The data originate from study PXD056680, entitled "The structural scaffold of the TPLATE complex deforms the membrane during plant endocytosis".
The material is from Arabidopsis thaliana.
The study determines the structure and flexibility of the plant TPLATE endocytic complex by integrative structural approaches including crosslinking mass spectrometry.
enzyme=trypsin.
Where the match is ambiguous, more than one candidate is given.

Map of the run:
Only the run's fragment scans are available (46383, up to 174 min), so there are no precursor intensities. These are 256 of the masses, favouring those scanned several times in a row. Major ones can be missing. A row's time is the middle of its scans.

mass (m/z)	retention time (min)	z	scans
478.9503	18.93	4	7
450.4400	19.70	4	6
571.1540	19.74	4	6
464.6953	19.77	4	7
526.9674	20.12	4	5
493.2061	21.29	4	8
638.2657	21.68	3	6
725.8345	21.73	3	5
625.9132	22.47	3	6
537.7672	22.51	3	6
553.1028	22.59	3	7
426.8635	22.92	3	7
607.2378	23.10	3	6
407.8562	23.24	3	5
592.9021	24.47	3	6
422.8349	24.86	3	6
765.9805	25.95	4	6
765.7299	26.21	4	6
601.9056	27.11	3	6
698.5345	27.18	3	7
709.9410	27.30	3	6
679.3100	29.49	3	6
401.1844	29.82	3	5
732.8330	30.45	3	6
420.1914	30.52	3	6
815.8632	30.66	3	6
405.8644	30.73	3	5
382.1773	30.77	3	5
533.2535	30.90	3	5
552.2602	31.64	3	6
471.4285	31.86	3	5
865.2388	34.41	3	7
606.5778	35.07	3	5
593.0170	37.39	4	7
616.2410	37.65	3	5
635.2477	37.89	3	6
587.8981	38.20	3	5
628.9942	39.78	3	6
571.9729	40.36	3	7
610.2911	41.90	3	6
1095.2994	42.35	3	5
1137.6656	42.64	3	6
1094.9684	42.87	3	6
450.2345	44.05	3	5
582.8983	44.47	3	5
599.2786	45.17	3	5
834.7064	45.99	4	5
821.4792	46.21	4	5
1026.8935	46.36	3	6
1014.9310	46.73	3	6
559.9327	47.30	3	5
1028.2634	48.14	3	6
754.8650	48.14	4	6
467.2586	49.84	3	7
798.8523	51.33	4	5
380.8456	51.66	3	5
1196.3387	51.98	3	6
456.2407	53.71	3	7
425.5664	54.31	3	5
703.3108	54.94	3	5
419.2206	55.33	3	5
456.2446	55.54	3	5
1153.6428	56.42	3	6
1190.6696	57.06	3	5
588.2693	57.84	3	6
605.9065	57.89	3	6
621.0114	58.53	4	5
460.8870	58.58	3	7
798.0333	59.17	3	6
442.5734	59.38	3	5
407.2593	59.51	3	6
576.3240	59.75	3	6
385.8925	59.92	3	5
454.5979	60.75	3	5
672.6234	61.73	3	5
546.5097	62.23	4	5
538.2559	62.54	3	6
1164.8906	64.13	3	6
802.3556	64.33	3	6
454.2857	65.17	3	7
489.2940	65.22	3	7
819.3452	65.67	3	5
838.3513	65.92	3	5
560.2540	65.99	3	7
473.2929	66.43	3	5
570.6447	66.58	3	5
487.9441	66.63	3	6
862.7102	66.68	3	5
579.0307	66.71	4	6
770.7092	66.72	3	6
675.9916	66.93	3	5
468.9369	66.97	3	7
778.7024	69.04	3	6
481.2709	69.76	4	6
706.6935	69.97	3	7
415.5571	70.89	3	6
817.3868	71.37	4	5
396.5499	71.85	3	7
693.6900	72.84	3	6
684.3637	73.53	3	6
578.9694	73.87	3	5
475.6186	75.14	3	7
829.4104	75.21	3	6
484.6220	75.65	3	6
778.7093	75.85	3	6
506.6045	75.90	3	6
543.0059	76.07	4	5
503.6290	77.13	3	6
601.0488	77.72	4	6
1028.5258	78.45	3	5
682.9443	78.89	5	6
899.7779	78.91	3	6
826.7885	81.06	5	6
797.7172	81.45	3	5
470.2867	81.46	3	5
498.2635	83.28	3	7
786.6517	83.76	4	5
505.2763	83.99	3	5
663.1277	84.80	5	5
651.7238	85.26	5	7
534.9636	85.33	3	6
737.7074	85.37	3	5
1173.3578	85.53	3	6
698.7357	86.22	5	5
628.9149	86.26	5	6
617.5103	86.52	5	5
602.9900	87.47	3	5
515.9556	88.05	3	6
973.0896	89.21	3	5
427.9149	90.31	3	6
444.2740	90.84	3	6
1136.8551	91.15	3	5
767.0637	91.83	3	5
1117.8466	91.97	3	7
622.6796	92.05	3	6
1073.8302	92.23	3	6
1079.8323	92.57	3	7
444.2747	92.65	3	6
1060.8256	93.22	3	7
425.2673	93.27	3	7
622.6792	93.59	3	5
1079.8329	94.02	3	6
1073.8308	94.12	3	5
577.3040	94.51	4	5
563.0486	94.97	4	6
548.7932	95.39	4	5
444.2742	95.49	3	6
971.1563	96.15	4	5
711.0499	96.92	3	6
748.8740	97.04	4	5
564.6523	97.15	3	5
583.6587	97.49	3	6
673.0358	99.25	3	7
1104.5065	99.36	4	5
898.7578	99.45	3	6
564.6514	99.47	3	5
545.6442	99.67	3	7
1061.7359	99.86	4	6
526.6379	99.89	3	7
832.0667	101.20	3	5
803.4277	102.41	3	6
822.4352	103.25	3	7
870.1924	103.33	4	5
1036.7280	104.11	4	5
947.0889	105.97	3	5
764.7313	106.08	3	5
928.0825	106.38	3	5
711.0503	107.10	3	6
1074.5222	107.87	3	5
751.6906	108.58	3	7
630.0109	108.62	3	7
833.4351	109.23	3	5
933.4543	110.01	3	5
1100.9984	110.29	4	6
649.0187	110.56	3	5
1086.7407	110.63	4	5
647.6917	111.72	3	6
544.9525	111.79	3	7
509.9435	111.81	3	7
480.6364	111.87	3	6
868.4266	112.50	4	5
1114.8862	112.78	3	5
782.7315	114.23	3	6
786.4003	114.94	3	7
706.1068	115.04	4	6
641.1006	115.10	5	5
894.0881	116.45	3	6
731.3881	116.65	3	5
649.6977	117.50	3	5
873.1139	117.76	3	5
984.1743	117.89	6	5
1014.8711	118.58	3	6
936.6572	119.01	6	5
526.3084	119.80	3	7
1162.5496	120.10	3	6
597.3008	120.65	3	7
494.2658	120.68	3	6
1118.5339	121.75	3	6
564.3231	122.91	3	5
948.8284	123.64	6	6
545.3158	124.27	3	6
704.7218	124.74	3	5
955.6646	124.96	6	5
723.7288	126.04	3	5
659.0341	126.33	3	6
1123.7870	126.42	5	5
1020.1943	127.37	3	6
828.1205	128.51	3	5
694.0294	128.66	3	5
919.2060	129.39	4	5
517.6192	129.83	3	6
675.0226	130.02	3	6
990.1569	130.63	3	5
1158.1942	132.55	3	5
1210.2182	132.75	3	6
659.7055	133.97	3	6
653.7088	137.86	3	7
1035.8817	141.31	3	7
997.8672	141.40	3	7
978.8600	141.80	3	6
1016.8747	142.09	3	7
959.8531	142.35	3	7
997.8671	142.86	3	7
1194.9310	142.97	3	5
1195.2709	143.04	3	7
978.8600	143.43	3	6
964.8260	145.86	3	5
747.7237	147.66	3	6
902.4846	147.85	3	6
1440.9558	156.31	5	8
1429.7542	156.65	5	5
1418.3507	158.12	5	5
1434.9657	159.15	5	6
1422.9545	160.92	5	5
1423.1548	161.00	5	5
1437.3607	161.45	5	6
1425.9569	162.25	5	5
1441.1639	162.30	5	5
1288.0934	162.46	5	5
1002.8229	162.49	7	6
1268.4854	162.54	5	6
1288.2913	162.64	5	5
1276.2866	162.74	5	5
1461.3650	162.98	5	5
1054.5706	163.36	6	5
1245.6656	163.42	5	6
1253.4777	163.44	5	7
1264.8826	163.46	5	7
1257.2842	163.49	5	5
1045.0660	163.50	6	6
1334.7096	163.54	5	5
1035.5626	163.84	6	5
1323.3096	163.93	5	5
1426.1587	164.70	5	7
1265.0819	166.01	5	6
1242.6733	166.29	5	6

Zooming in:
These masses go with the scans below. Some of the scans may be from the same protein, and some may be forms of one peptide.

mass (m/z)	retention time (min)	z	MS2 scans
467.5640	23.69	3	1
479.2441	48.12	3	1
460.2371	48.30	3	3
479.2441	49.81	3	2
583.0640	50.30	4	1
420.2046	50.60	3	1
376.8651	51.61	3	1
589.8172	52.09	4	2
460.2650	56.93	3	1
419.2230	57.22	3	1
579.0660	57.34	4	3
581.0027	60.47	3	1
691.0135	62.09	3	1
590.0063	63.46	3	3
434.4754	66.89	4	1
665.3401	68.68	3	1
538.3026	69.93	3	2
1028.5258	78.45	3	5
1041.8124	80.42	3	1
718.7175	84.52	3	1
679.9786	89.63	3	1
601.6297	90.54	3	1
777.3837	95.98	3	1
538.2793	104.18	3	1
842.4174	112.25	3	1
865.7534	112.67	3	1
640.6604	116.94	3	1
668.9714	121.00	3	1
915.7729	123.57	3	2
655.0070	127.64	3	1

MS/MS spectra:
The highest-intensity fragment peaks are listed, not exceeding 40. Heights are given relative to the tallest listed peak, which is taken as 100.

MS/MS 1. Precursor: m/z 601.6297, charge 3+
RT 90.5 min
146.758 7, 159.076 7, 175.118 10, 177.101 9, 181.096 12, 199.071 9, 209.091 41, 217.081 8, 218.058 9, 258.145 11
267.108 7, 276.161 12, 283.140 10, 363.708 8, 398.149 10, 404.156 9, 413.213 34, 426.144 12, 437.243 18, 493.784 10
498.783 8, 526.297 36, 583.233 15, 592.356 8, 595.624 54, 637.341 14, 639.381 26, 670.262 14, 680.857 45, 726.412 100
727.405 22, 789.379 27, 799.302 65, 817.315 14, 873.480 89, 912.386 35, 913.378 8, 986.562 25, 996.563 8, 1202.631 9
Interpretation: QPGC[+57.0215]SASELFSILHEK (near certain, 99%)
Annotation:
internal SA 159.076
internal SE-H2O 199.071
b2-NH3 209.091
internal SE 217.081
internal GC[+57.0215] 218.058
y2-H2O 258.145
internal HE 267.108
b3 283.140
y6++ 363.708
y3 413.213
b4-NH3 426.144
y7++ 437.243
y8++ 493.784
y4 526.297
b6-H2O 583.233
prec-H2O+++ 595.624
y11++ 637.341
y5 639.381
b7-H2O 670.262
y12++ 680.857
y6 726.412
y14++ 789.379
b8-H2O 799.302
b8 817.315
y7 873.480
b9-H2O 912.386
y8 986.562
y10 1202.631

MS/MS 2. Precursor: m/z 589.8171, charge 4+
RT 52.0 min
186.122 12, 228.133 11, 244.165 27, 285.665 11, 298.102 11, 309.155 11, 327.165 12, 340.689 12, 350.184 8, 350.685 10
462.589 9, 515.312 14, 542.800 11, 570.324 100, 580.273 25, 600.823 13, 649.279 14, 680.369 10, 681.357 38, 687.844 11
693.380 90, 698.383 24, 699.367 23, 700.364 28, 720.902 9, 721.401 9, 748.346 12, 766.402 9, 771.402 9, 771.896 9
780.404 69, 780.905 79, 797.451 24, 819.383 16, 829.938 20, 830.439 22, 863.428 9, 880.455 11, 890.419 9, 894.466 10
Interpretation: none found

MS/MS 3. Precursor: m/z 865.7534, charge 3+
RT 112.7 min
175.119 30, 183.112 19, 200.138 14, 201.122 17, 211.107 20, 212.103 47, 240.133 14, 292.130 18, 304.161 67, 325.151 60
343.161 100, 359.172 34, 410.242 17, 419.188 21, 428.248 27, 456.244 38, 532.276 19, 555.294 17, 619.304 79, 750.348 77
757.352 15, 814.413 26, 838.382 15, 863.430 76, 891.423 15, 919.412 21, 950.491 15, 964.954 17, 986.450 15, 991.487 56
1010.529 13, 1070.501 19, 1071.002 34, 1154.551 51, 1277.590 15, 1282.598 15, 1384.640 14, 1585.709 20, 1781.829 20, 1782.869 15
Interpretation: EVNIPNFPVSDTQYQLMSLDER (near certain, 99%)
Annotation:
y1 175.119
a2 201.122
b2-H2O 211.107
internal PN 212.103
internal QY 292.130
y2 304.161
b3-H2O 325.151
b3 343.161
internal PNF 359.172
y3 419.188
a4 428.248
b4 456.244
y4 532.276
internal PNFPV 555.294
y5 619.304
y6 750.348
b7 814.413
y7 863.430
y15++ 891.423
y16++ 964.954
y8 991.487
b9 1010.529
y18++ 1070.501
y18++ M+1 1071.002
y9 1154.551
y10 1282.598
y13 1585.709
y15 1781.829

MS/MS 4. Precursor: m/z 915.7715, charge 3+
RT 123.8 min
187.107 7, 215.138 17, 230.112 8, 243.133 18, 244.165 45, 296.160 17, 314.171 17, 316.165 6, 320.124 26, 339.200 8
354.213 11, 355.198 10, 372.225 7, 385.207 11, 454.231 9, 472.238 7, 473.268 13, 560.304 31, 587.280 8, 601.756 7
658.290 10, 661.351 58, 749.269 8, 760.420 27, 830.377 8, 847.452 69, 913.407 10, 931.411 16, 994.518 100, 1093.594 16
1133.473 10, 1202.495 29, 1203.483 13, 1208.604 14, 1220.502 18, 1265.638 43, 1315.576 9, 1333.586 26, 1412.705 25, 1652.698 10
Interpretation: ELAASGN[-17.0265]GFTSDSLFGDVFSVTSTQPK (likely, 70%)
Annotation:
internal SV 187.107
a2 215.138
internal TQ 230.112
b2 243.133
y2 244.165
b3-H2O 296.160
b3 314.171
internal FGD 320.124
y3-H2O 354.213
y3-NH3 355.198
y3 372.225
b4 385.207
b5-H2O 454.231
b5 472.238
y4 473.268
y5 560.304
y6 661.351
y7 760.420
b9 830.377
y8 847.452
b10-H2O 913.407
b10 931.411
y9 994.518
y10 1093.594
b12 1133.473
b13-H2O 1202.495
b13-NH3 1203.483
y11 1208.604
b13 1220.502
y12 1265.638
b14-H2O 1315.576
b14 1333.586
y13 1412.705
b17 1652.698

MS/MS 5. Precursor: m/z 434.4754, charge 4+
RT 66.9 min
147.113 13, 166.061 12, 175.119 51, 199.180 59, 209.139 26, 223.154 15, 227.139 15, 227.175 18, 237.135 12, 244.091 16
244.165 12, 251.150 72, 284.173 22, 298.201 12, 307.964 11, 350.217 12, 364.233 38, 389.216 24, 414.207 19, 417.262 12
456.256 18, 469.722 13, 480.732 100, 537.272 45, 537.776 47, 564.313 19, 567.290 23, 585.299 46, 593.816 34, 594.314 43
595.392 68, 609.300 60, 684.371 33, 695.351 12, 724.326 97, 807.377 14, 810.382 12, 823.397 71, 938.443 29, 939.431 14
Interpretation: IEHLAMDQLVETAHK (near certain, 99%)
Annotation:
y1 147.113
y2 284.173
y4 456.256
b8++ 469.722
b5 564.313
y5-H2O 567.290
y5 585.299
y6 684.371
b6 695.351
b7 810.382
b8 938.443

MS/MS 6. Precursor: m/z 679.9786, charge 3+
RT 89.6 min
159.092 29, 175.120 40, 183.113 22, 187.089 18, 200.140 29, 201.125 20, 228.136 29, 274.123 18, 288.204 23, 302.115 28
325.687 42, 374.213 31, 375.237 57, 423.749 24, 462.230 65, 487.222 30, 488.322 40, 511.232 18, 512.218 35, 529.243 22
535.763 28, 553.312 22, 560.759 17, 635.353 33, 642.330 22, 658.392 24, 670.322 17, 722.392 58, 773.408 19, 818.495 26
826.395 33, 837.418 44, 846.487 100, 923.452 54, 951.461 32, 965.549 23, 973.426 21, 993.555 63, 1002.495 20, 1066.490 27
Interpretation: QVWDLSDQDNDSM[+15.9949]LSLR (near certain, 99%)
Annotation:
Imm-W 159.092
y1 175.120
internal LS-H2O 183.113
a2 200.140
internal LS 201.125
b2 228.136
y2 288.204
internal WD 302.115
y3 375.237
y4 488.322
b4-H2O 511.232
b4-NH3 512.218
b4 529.243
y5 635.353
b5 642.330
y6-CH4SO 658.392
y6 722.392
y7 837.418
y8 951.461
y9-CH4SO 1002.495
y9 1066.490

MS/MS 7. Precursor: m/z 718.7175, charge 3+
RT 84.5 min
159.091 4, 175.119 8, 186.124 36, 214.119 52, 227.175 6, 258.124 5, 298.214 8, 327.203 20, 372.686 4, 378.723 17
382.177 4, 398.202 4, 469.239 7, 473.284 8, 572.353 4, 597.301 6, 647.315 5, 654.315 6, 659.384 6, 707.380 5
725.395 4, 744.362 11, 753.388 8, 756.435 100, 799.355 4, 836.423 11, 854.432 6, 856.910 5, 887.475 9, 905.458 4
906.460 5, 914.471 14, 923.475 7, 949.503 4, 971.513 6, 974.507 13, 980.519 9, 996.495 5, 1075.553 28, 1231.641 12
Interpretation: [+57.0215]-GVLPATQAQGVTSMPSVAAGVR (likely, 70%)
Annotation:
y1 175.119
a2 186.124
b2 214.119
b3 327.203
y8++ 378.723
internal PATQ 398.202
internal PATQA 469.239
y5 473.284
y6 572.353
internal PATQAQ 597.301
y7 659.384
b7-NH3 707.380
y8 756.435
y9 887.475
y19-H2O++ 905.458
b9-NH3 906.460
y19++ 914.471
y10 974.507
b10 980.519
y11 1075.553
y13 1231.641

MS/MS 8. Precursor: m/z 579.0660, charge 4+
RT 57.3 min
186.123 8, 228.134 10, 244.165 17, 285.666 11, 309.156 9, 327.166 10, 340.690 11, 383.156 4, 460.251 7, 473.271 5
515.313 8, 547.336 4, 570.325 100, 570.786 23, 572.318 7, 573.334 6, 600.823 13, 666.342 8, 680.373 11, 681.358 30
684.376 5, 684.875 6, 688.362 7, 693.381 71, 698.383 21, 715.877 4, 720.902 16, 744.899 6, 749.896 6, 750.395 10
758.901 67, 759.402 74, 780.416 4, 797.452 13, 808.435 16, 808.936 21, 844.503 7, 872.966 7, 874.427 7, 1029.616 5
Interpretation: GKPPRPVPLSPSDGMVQPTQPK (very likely, 90%)
Annotation:
b2 186.123
y4-H2O++ 228.134
y2 244.165
y5++ 285.666
internal QPT-H2O 309.156
internal QPT 327.166
y6-H2O++ 340.690
y4 473.271
b10++ 515.313
internal PPRPV 547.336
y5 570.325
y6-H2O 680.373
y6-NH3 681.358
b14-H2O++ 684.376
b14-H2O++ M+1 684.875
b14++ 693.381
y6 698.383
b15-H2O++ 749.896
b15-H2O++ M+1 750.395
b15++ 758.901
b15++ M+1 759.402
y7 797.452
b16++ 808.435
b16++ M+1 808.936
b10 1029.616

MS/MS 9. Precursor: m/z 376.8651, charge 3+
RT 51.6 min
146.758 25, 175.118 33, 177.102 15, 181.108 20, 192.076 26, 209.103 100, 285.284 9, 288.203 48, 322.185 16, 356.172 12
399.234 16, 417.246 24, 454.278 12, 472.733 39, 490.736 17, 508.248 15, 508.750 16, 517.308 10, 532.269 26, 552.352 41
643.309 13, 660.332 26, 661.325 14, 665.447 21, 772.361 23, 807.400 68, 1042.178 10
Interpretation: IAHFQDELR (near certain, 99%)
Annotation:
y1 175.118
internal AH-CO 181.108
internal AH 209.103
y2 288.203
b3 322.185
internal AHF 356.172
y3-H2O 399.234
y3 417.246
y7++ 472.733
y8++ 508.248
y8++ M+1 508.750
y4 532.269
y5-NH3 643.309
y5 660.332
y6 807.400

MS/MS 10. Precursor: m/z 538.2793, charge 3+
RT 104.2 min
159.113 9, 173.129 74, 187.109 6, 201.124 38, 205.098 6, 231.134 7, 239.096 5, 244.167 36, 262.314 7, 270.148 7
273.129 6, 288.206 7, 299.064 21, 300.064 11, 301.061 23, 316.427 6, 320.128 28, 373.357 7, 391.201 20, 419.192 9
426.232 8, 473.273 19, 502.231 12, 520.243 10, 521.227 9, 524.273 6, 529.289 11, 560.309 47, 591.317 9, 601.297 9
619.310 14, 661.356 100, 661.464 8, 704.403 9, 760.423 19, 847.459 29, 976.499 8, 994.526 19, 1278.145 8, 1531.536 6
Interpretation: SLFGDVFSVTSTQPK (near certain, 99%)
Annotation:
internal SV-CO 159.113
a2 173.129
internal SV 187.109
b2 201.124
internal FG 205.098
y2 244.167
internal FGD 320.128
internal FGDV 419.192
y4 473.273
b5-H2O 502.231
b5 520.243
y5 560.309
a6 591.317
b6-H2O 601.297
b6 619.310
y6 661.356
y7 760.423
y8 847.459
y9 994.526

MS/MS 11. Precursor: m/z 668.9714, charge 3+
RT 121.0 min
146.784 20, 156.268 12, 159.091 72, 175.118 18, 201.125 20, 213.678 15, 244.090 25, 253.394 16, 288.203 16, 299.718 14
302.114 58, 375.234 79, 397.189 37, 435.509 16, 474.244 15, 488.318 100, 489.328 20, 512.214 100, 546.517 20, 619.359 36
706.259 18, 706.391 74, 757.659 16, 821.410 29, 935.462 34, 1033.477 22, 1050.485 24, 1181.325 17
Relative to scan 6, this peptide measures about 33.02 Da lighter. Shared peaks include that scan's y1, y2, y3 and y4.
Interpretation: [-17.0265]-QVWDLSDQDNDSMLSLR (near certain, 99%)
Annotation:
Imm-W 159.091
y1 175.118
internal LS 201.125
internal DQ 244.090
y2 288.203
internal WD 302.114
y3 375.234
b3 397.189
y4 488.318
b4 512.214
y5 619.359
y6 706.391
y7 821.410
y8 935.462
y9 1050.485

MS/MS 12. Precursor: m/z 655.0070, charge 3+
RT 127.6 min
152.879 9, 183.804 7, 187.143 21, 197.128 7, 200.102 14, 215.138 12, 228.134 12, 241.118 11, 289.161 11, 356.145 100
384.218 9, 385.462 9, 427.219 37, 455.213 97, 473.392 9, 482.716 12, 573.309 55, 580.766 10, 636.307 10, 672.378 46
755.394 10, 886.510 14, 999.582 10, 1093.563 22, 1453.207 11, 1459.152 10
Interpretation: NETFQC[+57.0215]LALTLVGNIGGR (very likely, 90%)
Annotation:
internal IGG 228.134
y3 289.161
y6 573.309
y7 672.378
y9 886.510

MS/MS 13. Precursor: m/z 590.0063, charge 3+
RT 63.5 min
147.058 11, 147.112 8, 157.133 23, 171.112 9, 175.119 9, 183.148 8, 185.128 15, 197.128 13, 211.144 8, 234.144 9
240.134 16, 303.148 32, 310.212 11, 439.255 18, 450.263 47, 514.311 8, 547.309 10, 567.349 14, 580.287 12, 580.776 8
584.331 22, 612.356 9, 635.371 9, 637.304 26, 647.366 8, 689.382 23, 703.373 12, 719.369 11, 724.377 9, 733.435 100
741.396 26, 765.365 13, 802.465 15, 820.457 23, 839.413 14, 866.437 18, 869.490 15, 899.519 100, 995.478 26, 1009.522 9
Interpretation: [+43.0058]-KMPVLEKPLVDQLSK (toss-up, 45%)
Annotation:
y1 147.112
internal PL-CO 183.148
internal PV 197.128
internal PL 211.144
y2 234.144
b2 303.148
internal PVL 310.212
internal PVLE 439.255
y8++ 450.263
y9++ 514.311
internal PVLEK 567.349
prec-NH3+++ 584.331
b5 612.356
y11++ 635.371
b11++ 647.366
y6 689.382
y13++ 733.435
b6 741.396
y7 802.465
b7 869.490
y8 899.519

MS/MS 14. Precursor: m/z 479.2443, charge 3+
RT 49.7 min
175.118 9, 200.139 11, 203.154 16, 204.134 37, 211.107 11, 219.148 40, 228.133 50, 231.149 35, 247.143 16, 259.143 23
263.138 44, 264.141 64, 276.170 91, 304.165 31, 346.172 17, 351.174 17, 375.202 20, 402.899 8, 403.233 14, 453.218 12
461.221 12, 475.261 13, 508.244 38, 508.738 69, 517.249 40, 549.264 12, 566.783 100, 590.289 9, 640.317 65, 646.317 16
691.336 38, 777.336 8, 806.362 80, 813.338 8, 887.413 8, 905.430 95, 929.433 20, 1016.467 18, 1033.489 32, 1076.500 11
Interpretation: [+57.0215]-VFVQVDTDRDGK (very likely, 90%)
Annotation:
internal VQ-CO 200.139
y2 204.134
internal FV-CO 219.148
internal VQ 228.133
internal FV 247.143
a2 276.170
b2 304.165
y6++ 346.172
internal FVQ 375.202
b3 403.233
y8++ 453.218
y4 475.261
y9-H2O++ 508.244
y9-NH3++ 508.738
y9++ 517.249
y10++ 566.783
y5 590.289
y11++ 640.317
y6 691.336
y7 806.362
y8-H2O 887.413
y8 905.430
y9-NH3 1016.467
y9 1033.489

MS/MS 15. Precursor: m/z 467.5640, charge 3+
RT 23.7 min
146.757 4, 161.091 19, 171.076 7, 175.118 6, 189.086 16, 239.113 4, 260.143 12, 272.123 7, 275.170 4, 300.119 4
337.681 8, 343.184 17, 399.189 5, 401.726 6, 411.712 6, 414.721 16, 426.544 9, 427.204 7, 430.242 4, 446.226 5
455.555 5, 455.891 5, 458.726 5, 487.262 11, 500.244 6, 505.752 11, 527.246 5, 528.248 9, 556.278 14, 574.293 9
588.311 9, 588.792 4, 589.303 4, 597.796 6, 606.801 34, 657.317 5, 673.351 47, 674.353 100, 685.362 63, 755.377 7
Interpretation: STTTSTHPTGPASR (near certain, 99%)
Annotation:
a2 161.091
b2-H2O 171.076
y1 175.118
b2 189.086
internal TH 239.113
b3-H2O 272.123
y7++ 343.184
y8++ 411.712
y4 430.242
y5 487.262
y10++ 505.752
y11++ 556.278
y6 588.311
y12-H2O++ 597.796
y12++ 606.801
y13++ 657.317
y7 685.362

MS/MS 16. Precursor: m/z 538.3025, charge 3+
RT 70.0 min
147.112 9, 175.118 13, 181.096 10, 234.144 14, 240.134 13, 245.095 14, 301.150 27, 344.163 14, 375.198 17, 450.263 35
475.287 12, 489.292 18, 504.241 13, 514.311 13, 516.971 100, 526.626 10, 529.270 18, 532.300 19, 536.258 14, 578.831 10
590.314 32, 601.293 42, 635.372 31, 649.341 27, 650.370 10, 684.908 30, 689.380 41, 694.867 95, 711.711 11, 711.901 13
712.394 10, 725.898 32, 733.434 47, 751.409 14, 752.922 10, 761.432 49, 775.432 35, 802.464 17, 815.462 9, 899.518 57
Interpretation: M[+15.9949]PVLEKPLVDQLSK (near certain, 99%)
Annotation:
y1 147.112
b2-CH4SO 181.096
y2 234.144
b2 245.095
b3 344.163
y8++ 450.263
y4 475.287
y13+++ 489.292
y9++ 514.311
prec-CH4SO+++ 516.971
prec-H2O+++ 532.300
y10++ 578.831
y5 590.314
y11++ 635.372
y12++ 684.908
y6 689.380
y13++ 733.434
y7 802.464
y8 899.518

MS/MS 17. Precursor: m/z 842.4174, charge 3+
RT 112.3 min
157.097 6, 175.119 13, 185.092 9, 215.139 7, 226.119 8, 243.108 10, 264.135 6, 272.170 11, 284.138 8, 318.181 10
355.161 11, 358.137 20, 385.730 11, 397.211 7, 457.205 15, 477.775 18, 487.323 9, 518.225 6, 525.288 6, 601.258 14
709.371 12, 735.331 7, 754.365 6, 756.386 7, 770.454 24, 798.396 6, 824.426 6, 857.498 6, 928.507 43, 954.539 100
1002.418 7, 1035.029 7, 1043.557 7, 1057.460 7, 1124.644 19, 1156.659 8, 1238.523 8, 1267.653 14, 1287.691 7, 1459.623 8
Interpretation: NQDVPQEYTYYGIPSPWLQVK (very likely, 90%)
Annotation:
internal PS-CO 157.097
internal PS 185.092
internal PQ 226.119
b2 243.108
internal PW 284.138
internal PQE 355.161
b3 358.137
y6++ 385.730
b4 457.205
y8++ 477.775
y4 487.323
internal PQEY 518.225
y6 770.454
y7 857.498
y8 954.539
y17++ 1035.029
b9-H2O 1057.460
y10 1124.644
b10 1238.523
y11 1287.691

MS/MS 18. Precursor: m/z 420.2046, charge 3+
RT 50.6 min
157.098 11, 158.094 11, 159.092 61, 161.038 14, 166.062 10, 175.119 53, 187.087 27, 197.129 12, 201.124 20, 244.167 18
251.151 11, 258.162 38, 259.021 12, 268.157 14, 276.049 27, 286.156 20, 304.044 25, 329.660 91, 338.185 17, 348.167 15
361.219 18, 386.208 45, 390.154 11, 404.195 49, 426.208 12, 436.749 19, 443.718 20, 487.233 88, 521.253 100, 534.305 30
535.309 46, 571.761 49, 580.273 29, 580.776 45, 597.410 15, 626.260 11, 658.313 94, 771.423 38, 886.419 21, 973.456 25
Interpretation: VWSDIHC[+57.0215]SVR (near certain, 99%)
Annotation:
y1-NH3 158.094
Imm-W 159.092
y1 175.119
internal IH 251.151
a2 258.162
b2 286.156
y5++ 329.660
y3 361.219
y6++ 386.208
y7++ 443.718
y8++ 487.233
y4 521.253
y9-NH3++ 571.761
y9++ 580.273
y5 658.313
y7 886.419
y8 973.456

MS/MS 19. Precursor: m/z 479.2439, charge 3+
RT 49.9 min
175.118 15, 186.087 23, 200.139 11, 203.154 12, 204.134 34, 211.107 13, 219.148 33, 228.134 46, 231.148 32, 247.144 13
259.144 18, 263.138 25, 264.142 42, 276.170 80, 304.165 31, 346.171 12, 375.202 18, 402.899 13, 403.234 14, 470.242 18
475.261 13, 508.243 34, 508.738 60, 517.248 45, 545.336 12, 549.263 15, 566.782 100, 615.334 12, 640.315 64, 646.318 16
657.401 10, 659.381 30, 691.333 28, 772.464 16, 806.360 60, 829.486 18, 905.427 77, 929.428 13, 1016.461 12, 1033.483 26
The same precursor as scan 14 and at about the same time. The peaks in common include that scan's y6, y6++, y7, y8, y9, y9++, y10++ and y11++.
Interpretation: [+57.0215]-VFVQVDTDRDGK (very likely, 85%)
Annotation:
internal VQ-CO 200.139
y2 204.134
internal FV-CO 219.148
internal VQ 228.134
internal FV 247.144
a2 276.170
b2 304.165
y6++ 346.171
internal FVQ 375.202
b3 403.234
y4 475.261
y9-H2O++ 508.243
y9-NH3++ 508.738
y9++ 517.248
y10++ 566.782
y11++ 640.315
y6 691.333
y7 806.360
y8 905.427
y9-NH3 1016.461
y9 1033.483

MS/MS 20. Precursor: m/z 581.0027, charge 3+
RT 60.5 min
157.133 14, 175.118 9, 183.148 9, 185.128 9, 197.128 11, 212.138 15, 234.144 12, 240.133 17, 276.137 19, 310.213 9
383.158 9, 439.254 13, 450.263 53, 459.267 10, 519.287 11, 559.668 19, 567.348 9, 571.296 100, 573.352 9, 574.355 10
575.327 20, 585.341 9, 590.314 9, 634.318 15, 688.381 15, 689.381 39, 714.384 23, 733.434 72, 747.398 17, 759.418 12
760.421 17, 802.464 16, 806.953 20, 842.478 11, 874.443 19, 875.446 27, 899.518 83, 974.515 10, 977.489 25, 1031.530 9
Against scan 16, this peptide measures about 128.10 Da heavier. Recurring here: scan 16's y2, y5, y6, y7, y8, y8++ and y13++.
Interpretation: KM[+15.9949]PVLEKPLVDQLSK (near certain, 99%)
Annotation:
internal PV 197.128
b2-CH4SO 212.138
y2 234.144
b2 276.137
internal PVL 310.213
internal PVLE 439.254
y8++ 450.263
prec-CH4SO+++ 559.668
internal PVLEK 567.348
prec-NH3+++ 575.327
b5 585.341
y5 590.314
y6 689.381
b6 714.384
y13++ 733.434
y7 802.464
y14++ 806.953
b7 842.478
y8 899.518

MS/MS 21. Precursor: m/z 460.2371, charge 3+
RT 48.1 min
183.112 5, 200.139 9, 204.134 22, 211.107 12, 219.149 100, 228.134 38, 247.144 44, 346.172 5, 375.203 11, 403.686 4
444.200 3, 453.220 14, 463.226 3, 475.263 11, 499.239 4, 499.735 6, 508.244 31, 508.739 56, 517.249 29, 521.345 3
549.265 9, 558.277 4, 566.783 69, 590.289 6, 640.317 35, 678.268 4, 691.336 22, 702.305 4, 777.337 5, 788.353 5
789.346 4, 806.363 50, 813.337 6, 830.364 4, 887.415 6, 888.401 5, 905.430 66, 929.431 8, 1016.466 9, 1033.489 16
Compared with scan 19, this peptide measures about 57.02 Da lighter. Recurring here: that scan's y6, y6++, y7, y8, y9, y9++, y10++ and y11++. Moved by the same mass: that scan's b2 to 247.144.
Interpretation: VFVQVDTDRDGK (near certain, 99%)
Annotation:
internal VQ-CO 200.139
y2 204.134
a2 219.149
internal VQ 228.134
b2 247.144
y6++ 346.172
internal FVQ 375.203
y7++ 403.686
y8++ 453.220
y4 475.263
y9-H2O++ 508.244
y9-NH3++ 508.739
y9++ 517.249
y10++ 566.783
y5 590.289
y11++ 640.317
y6 691.336
y7-H2O 788.353
y7 806.363
b8-NH3 887.415
y8-NH3 888.401
y8 905.430
y9-NH3 1016.466
y9 1033.489

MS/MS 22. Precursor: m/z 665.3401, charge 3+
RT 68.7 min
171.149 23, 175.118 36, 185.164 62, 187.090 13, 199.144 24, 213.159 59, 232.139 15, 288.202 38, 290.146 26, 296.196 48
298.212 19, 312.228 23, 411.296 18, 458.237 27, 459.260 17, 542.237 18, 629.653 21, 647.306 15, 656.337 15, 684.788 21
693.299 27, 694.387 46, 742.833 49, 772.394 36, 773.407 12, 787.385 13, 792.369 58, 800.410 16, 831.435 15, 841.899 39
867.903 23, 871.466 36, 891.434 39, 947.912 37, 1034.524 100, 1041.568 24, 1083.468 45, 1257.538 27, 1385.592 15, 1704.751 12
Interpretation: LVVVVVQSSPHEDISDDR (very likely, 90%)
Annotation:
internal VV-CO 171.149
y1 175.118
a2 185.164
internal VV 199.144
b2 213.159
y2 290.146
internal VVV 298.212
b3 312.228
b4 411.296
y9++ 542.237
y12-NH3++ 684.788
y12++ 693.299
y13++ 742.833
y14++ 792.369
y15++ 841.899
y16++ 891.434
y9 1083.468
y11 1257.538
y12 1385.592

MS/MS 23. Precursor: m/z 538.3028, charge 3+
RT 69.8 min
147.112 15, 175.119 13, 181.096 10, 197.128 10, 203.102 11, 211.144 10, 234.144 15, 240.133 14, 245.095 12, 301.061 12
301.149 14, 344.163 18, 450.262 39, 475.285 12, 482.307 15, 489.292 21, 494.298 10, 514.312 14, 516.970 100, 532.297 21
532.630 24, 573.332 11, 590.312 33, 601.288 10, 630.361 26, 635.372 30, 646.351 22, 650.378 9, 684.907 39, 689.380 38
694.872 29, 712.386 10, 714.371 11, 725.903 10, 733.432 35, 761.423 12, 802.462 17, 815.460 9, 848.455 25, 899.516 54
Same precursor as scan 16 and at about the same time. The peaks in common include scan 16's y7, y8, y8++, y9++, y11++, y12++, y13++ and y13+++.
Interpretation: M[+15.9949]PVLEKPLVDQLSK (near certain, 99%)
Annotation:
y1 147.112
b2-CH4SO 181.096
internal PV 197.128
internal PL 211.144
y2 234.144
b2 245.095
b3 344.163
y8++ 450.262
y4 475.285
y13+++ 489.292
y9++ 514.312
prec-CH4SO+++ 516.970
prec-H2O+++ 532.297
prec-NH3+++ 532.630
y5 590.312
y11++ 635.372
y12++ 684.907
y6 689.380
y13++ 733.432
y7 802.462
y8 899.516

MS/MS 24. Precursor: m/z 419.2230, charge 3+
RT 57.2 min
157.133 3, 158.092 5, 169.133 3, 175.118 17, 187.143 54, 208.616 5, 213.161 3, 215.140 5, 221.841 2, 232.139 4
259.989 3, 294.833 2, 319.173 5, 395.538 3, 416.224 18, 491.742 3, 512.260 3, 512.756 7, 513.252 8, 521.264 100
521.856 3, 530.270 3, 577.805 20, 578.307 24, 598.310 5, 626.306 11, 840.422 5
Interpretation: NTIFHLNPSGR (near certain, 98%)
Annotation:
y1-NH3 158.092
y1 175.118
y4++ 208.616
y2 232.139
y3 319.173
y4 416.224
y5-H2O 512.260
b9++ 512.756
y5 530.270
b7 840.422

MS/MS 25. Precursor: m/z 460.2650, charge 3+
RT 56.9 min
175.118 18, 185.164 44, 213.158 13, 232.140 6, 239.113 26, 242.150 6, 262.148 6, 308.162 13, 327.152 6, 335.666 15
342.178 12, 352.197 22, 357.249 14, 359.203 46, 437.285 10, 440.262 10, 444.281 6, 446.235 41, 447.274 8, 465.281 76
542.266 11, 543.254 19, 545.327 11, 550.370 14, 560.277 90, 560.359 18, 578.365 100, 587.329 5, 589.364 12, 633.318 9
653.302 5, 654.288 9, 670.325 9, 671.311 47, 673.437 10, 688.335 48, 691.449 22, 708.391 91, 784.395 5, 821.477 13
Interpretation: HTIILLQNSPSR (near certain, 99%)
Annotation:
y1 175.118
b2 239.113
internal LQ 242.150
y2 262.148
y6-H2O++ 335.666
y3-NH3 342.178
b3 352.197
y3 359.203
a4 437.285
y4 446.235
b4-H2O 447.274
b4 465.281
y5-H2O 542.266
y5-NH3 543.254
a5 550.370
y5 560.277
b5-H2O 560.359
b5 578.365
y6-H2O 670.325
y6-NH3 671.311
b6-H2O 673.437
y6 688.335
b6 691.449
y7-NH3 784.395

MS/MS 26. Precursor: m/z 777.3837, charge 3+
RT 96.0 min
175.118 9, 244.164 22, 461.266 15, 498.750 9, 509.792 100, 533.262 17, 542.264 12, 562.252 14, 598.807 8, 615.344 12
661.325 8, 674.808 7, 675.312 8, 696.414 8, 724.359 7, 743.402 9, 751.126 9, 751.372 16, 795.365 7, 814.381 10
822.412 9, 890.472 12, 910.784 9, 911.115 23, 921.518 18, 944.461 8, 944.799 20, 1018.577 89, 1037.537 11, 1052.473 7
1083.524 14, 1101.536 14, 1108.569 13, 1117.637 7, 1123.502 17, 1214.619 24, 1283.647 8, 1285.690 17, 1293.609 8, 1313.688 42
Interpretation: LDGDGHISGAEAVAFFQGSNLPK (very likely, 90%)
Annotation:
y2 244.164
b12++ 562.252
y6 615.344
y7 743.402
b8 795.365
y8 890.472
y9 1037.537
b11 1052.473
b22-H2O++ 1083.524
y10 1108.569
b12 1123.502
b14 1293.609

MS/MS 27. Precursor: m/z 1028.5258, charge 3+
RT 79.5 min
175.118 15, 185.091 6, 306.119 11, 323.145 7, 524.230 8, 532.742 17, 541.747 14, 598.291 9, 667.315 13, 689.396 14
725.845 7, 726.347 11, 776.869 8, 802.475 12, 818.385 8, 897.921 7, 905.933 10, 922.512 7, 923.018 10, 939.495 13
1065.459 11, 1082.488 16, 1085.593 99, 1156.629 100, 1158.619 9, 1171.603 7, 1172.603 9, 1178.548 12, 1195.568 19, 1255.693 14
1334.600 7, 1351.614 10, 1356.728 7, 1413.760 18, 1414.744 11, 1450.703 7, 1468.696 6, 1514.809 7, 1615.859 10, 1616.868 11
Interpretation: QH[+57.0215]PTGSASTTGISSVTTGTVAGPEITQSVVR (long shot, 30%); else [+57.0215]-QHPTGSASTTGISSVTTGTVAGPEITQSVVR (long shot, 5%)
The fragments leave the site open.
Annotation for the first candidate:
y1 175.118
b2-NH3 306.119
b2 323.145
b11-H2O++ 532.742
b11++ 541.747
b12++ 598.291
y6 689.396
b15-H2O++ 725.845
b15-NH3++ 726.347
b16-NH3++ 776.869
y7 802.475
b19-H2O++ 905.933
b11-NH3 1065.459
b11 1082.488
y10 1085.593
y11 1156.629
b12-NH3 1178.548
b12 1195.568
y12 1255.693
b14-H2O 1351.614
y13 1356.728
y14 1413.760
b15-H2O 1450.703
b15 1468.696
y15 1514.809
y16 1615.859
y16 M+1 1616.868

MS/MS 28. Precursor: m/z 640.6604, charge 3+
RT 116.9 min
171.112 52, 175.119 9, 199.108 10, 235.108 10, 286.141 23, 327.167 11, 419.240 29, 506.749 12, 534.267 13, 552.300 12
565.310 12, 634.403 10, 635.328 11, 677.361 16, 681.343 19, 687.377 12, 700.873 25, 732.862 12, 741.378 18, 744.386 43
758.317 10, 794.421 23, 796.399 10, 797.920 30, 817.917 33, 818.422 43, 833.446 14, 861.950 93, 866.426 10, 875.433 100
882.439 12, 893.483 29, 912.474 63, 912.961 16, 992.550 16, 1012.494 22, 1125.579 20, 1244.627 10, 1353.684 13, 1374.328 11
Interpretation: GIDFSGVDHVVLFDFPR (near certain, 99%)
Annotation:
b2 171.112
y1 175.119
internal FS 235.108
b3 286.141
y3 419.240
y4 534.267
y9++ 565.310
y5 681.343
y12++ 700.873
y13++ 744.386
y6 794.421
y14++ 817.917
y14++ M+1 818.422
y15-H2O++ 866.426
y15++ 875.433
y7 893.483
y8 992.550
y10 1244.627

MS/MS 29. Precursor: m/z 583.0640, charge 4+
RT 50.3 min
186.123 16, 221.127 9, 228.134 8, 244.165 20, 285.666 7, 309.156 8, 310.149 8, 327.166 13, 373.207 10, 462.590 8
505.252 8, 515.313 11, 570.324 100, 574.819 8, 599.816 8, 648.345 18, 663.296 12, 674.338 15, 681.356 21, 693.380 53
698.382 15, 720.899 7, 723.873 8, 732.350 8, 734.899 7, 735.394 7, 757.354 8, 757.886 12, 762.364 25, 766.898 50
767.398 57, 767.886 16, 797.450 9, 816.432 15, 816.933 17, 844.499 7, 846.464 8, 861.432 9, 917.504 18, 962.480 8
Compared with scan 8, the neutral mass is about 15.99 Da heavier. The peaks in common include that scan's b2, b10++, b14++, y2, y5, y5++, y6 and y7. Shifted by that mass, divided by the ion's charge: that scan's b15++ to 766.898, b16++ to 816.432.
Interpretation: GKPPRPVPLSPSDGM[+15.9949]VQPTQPK (very likely, 90%)
Annotation:
b2 186.123
y4-H2O++ 228.134
y2 244.165
y5++ 285.666
internal QPT-H2O 309.156
internal QPT 327.166
b14+++ 462.590
b10++ 515.313
y5 570.324
y6-NH3 681.356
b14++ 693.380
y6 698.382
b15-H2O++ 757.886
b15++ 766.898
b15++ M+1 767.398
y7 797.450
b16++ 816.432
b16++ M+1 816.933

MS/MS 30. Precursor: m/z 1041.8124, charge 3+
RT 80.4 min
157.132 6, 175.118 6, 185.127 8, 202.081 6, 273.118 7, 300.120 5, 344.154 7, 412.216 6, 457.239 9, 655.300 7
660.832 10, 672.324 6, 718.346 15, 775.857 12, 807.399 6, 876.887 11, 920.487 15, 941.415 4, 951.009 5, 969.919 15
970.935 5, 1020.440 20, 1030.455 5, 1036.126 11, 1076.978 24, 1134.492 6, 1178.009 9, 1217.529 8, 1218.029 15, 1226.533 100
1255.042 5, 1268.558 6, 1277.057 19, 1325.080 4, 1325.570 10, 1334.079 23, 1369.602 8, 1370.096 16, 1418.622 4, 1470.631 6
Interpretation: LASNANTPSDITGESDDDREDIFAAANSAR (near certain, 99%)
Annotation:
a2 157.132
y1 175.118
b2 185.127
internal SN 202.081
internal ASN 273.118
internal ASNA 344.154
b5 457.239
b7-NH3 655.300
y12++ 660.832
b7 672.324
y13++ 718.346
y14++ 775.857
y8 807.399
y16++ 876.887
y9 920.487
y17++ 941.415
y18++ 969.919
y19++ 1020.440
prec-NH3+++ 1036.126
y20++ 1076.978
y21++ 1134.492
y22++ 1178.009
y23-H2O++ 1217.529
y23-NH3++ 1218.029
y23++ 1226.533
y24-NH3++ 1268.558
y24++ 1277.057
y25-H2O++ 1325.080
y25-NH3++ 1325.570
y25++ 1334.079
y26++ 1369.602
y26++ M+1 1370.096

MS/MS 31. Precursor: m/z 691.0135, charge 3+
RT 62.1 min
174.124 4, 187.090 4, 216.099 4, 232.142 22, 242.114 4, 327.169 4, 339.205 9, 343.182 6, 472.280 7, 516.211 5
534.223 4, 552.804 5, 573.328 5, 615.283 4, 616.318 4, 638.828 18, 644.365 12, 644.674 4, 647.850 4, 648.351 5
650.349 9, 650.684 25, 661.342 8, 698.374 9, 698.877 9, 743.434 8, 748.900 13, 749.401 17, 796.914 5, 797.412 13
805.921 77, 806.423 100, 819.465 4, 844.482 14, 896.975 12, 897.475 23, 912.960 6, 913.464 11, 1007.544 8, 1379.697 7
Interpretation: unidentified

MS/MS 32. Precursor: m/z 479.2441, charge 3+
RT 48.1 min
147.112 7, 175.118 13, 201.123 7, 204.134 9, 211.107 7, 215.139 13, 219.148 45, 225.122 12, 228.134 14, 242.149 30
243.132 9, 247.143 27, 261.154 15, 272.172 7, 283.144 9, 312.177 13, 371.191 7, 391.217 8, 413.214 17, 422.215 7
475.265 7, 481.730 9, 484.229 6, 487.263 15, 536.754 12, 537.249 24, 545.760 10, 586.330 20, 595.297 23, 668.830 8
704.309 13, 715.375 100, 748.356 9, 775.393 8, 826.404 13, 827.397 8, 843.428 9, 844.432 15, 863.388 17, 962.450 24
Relative to scan 21, this peptide measures about 57.02 Da heavier. Shared peaks include scan 21's b2, y2 and y4. Moved by the same mass, divided by the ion's charge: scan 21's y6 to 748.356, y7 to 863.388, y8 to 962.450, y8++ to 481.730, y9++ to 545.760.
Interpretation: VFVQVDTD[+57.0215]RDGK (likely, 65%); else VFVQVDTDRD[+57.0215]GK (long shot, 5%)
The fragments leave the site open.
Annotation for the first candidate:
y1 147.112
y2 204.134
a2 219.148
b2 247.143
y4 475.265
y8++ 481.730
y9-H2O++ 536.754
y9-NH3++ 537.249
y9++ 545.760
y10++ 595.297
y11++ 668.830
y6 748.356
y7 863.388
y8 962.450

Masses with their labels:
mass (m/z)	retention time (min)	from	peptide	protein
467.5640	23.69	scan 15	STTTSTHPTGPASR	Uncharacterized protein (Q9FMQ6)
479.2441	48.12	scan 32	VFVQVDTD[+57.0215]RDGK (uncertain)	Calcium-binding EF hand family protein (A0A654ECX6), if the peptide is right
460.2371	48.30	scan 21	VFVQVDTDRDGK	Calcium-binding EF hand family protein (A0A654ECX6)
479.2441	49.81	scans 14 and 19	[+57.0215]-VFVQVDTDRDGK	Calcium-binding EF hand family protein (A0A654ECX6)
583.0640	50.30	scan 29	GKPPRPVPLSPSDGM[+15.9949]VQPTQPK	Calcium-binding EF hand family protein (A0A654ECX6)
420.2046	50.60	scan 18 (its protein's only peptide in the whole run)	VWSDIHC[+57.0215]SVR	SEN1 (rests on one peptide)
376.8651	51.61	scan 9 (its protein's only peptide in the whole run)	IAHFQDELR	Ubiquitin carboxyl-terminal hydrolase-related protein (F4JCR3) (rests on one peptide)
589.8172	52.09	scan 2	unknown	-
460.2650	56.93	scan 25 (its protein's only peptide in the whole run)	HTIILLQNSPSR	At5g10810 (rests on one peptide)
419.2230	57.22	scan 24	NTIFHLNPSGR	METK3
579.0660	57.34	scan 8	GKPPRPVPLSPSDGMVQPTQPK	Calcium-binding EF hand family protein (A0A654ECX6)
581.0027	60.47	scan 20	KM[+15.9949]PVLEKPLVDQLSK	Calcium-binding EF hand family protein (A0A654ECX6)
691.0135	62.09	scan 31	unknown	-
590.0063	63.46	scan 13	[+43.0058]-KMPVLEKPLVDQLSK (only a guess)	Calcium-binding EF hand family protein (A0A654ECX6), if the peptide is right
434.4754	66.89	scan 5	IEHLAMDQLVETAHK	Uncharacterized protein (Q9FMQ6)
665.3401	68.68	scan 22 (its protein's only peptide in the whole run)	LVVVVVQSSPHEDISDDR	hypothetical protein (A0A7G2FN03) (rests on one peptide)
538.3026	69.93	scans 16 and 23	M[+15.9949]PVLEKPLVDQLSK	Calcium-binding EF hand family protein (A0A654ECX6)
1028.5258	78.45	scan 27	QH[+57.0215]PTGSASTTGISSVTTGTVAGPEITQSVVR (only a guess)	Calcium-binding EF hand family protein (A0A654ECX6), if the peptide is right
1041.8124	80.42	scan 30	LASNANTPSDITGESDDDREDIFAAANSAR	Uncharacterized protein (Q9FMQ6)
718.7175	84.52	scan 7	[+57.0215]-GVLPATQAQGVTSMPSVAAGVR (uncertain)	Calcium-binding EF hand family protein (A0A654ECX6), if the peptide is right
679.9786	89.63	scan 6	QVWDLSDQDNDSM[+15.9949]LSLR	Calcium-binding EF hand family protein (A0A654ECX6)
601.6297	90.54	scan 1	QPGC[+57.0215]SASELFSILHEK	ALPHA-ADR (or a close relative)
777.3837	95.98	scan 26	LDGDGHISGAEAVAFFQGSNLPK	Calcium-binding EF hand family protein (A0A654ECX6)
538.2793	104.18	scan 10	SLFGDVFSVTSTQPK	Calcium-binding EF hand family protein (A0A654ECX6)
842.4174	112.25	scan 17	NQDVPQEYTYYGIPSPWLQVK	ALPHA-ADR (or a close relative)
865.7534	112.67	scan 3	EVNIPNFPVSDTQYQLMSLDER	Uncharacterized protein (Q9FMQ6)
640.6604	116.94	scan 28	GIDFSGVDHVVLFDFPR	RH50
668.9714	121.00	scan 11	[-17.0265]-QVWDLSDQDNDSMLSLR	Calcium-binding EF hand family protein (A0A654ECX6)
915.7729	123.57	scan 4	ELAASGN[-17.0265]GFTSDSLFGDVFSVTSTQPK (uncertain)	Calcium-binding EF hand family protein (A0A654ECX6), if the peptide is right
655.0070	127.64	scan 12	NETFQC[+57.0215]LALTLVGNIGGR	ALPHA-ADR (or a close relative)

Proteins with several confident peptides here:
- Scans 1, 12 and 17: 3 peptides of AP-2 complex subunit alpha-1 (ALPHA-ADR, Q8LPL6). These scans cover residues 118-135, 233-253 and 503-518 of its 1012 residues. Each could also come from a close relative.
- Scans 3, 5, 15 and 30: 4 peptides of Uncharacterized protein (Q9FMQ6). These scans cover residues 585-614, 843-864, 927-941 and 1100-1113 of its 1180 residues.
- Scans 6, 8, 10, 11, 14, 16, 19, 20, 21, 23, 26 and 29: 7 peptides of Calcium-binding EF hand family protein (AN1_LOCUS2300, A0A654ECX6). These scans cover residues 22-44, 296-310, 431-442, 464-480, 551-572 and 574-588 of its 1248 residues. Scans 4, 7, 13, 27 and 32 may belong here too.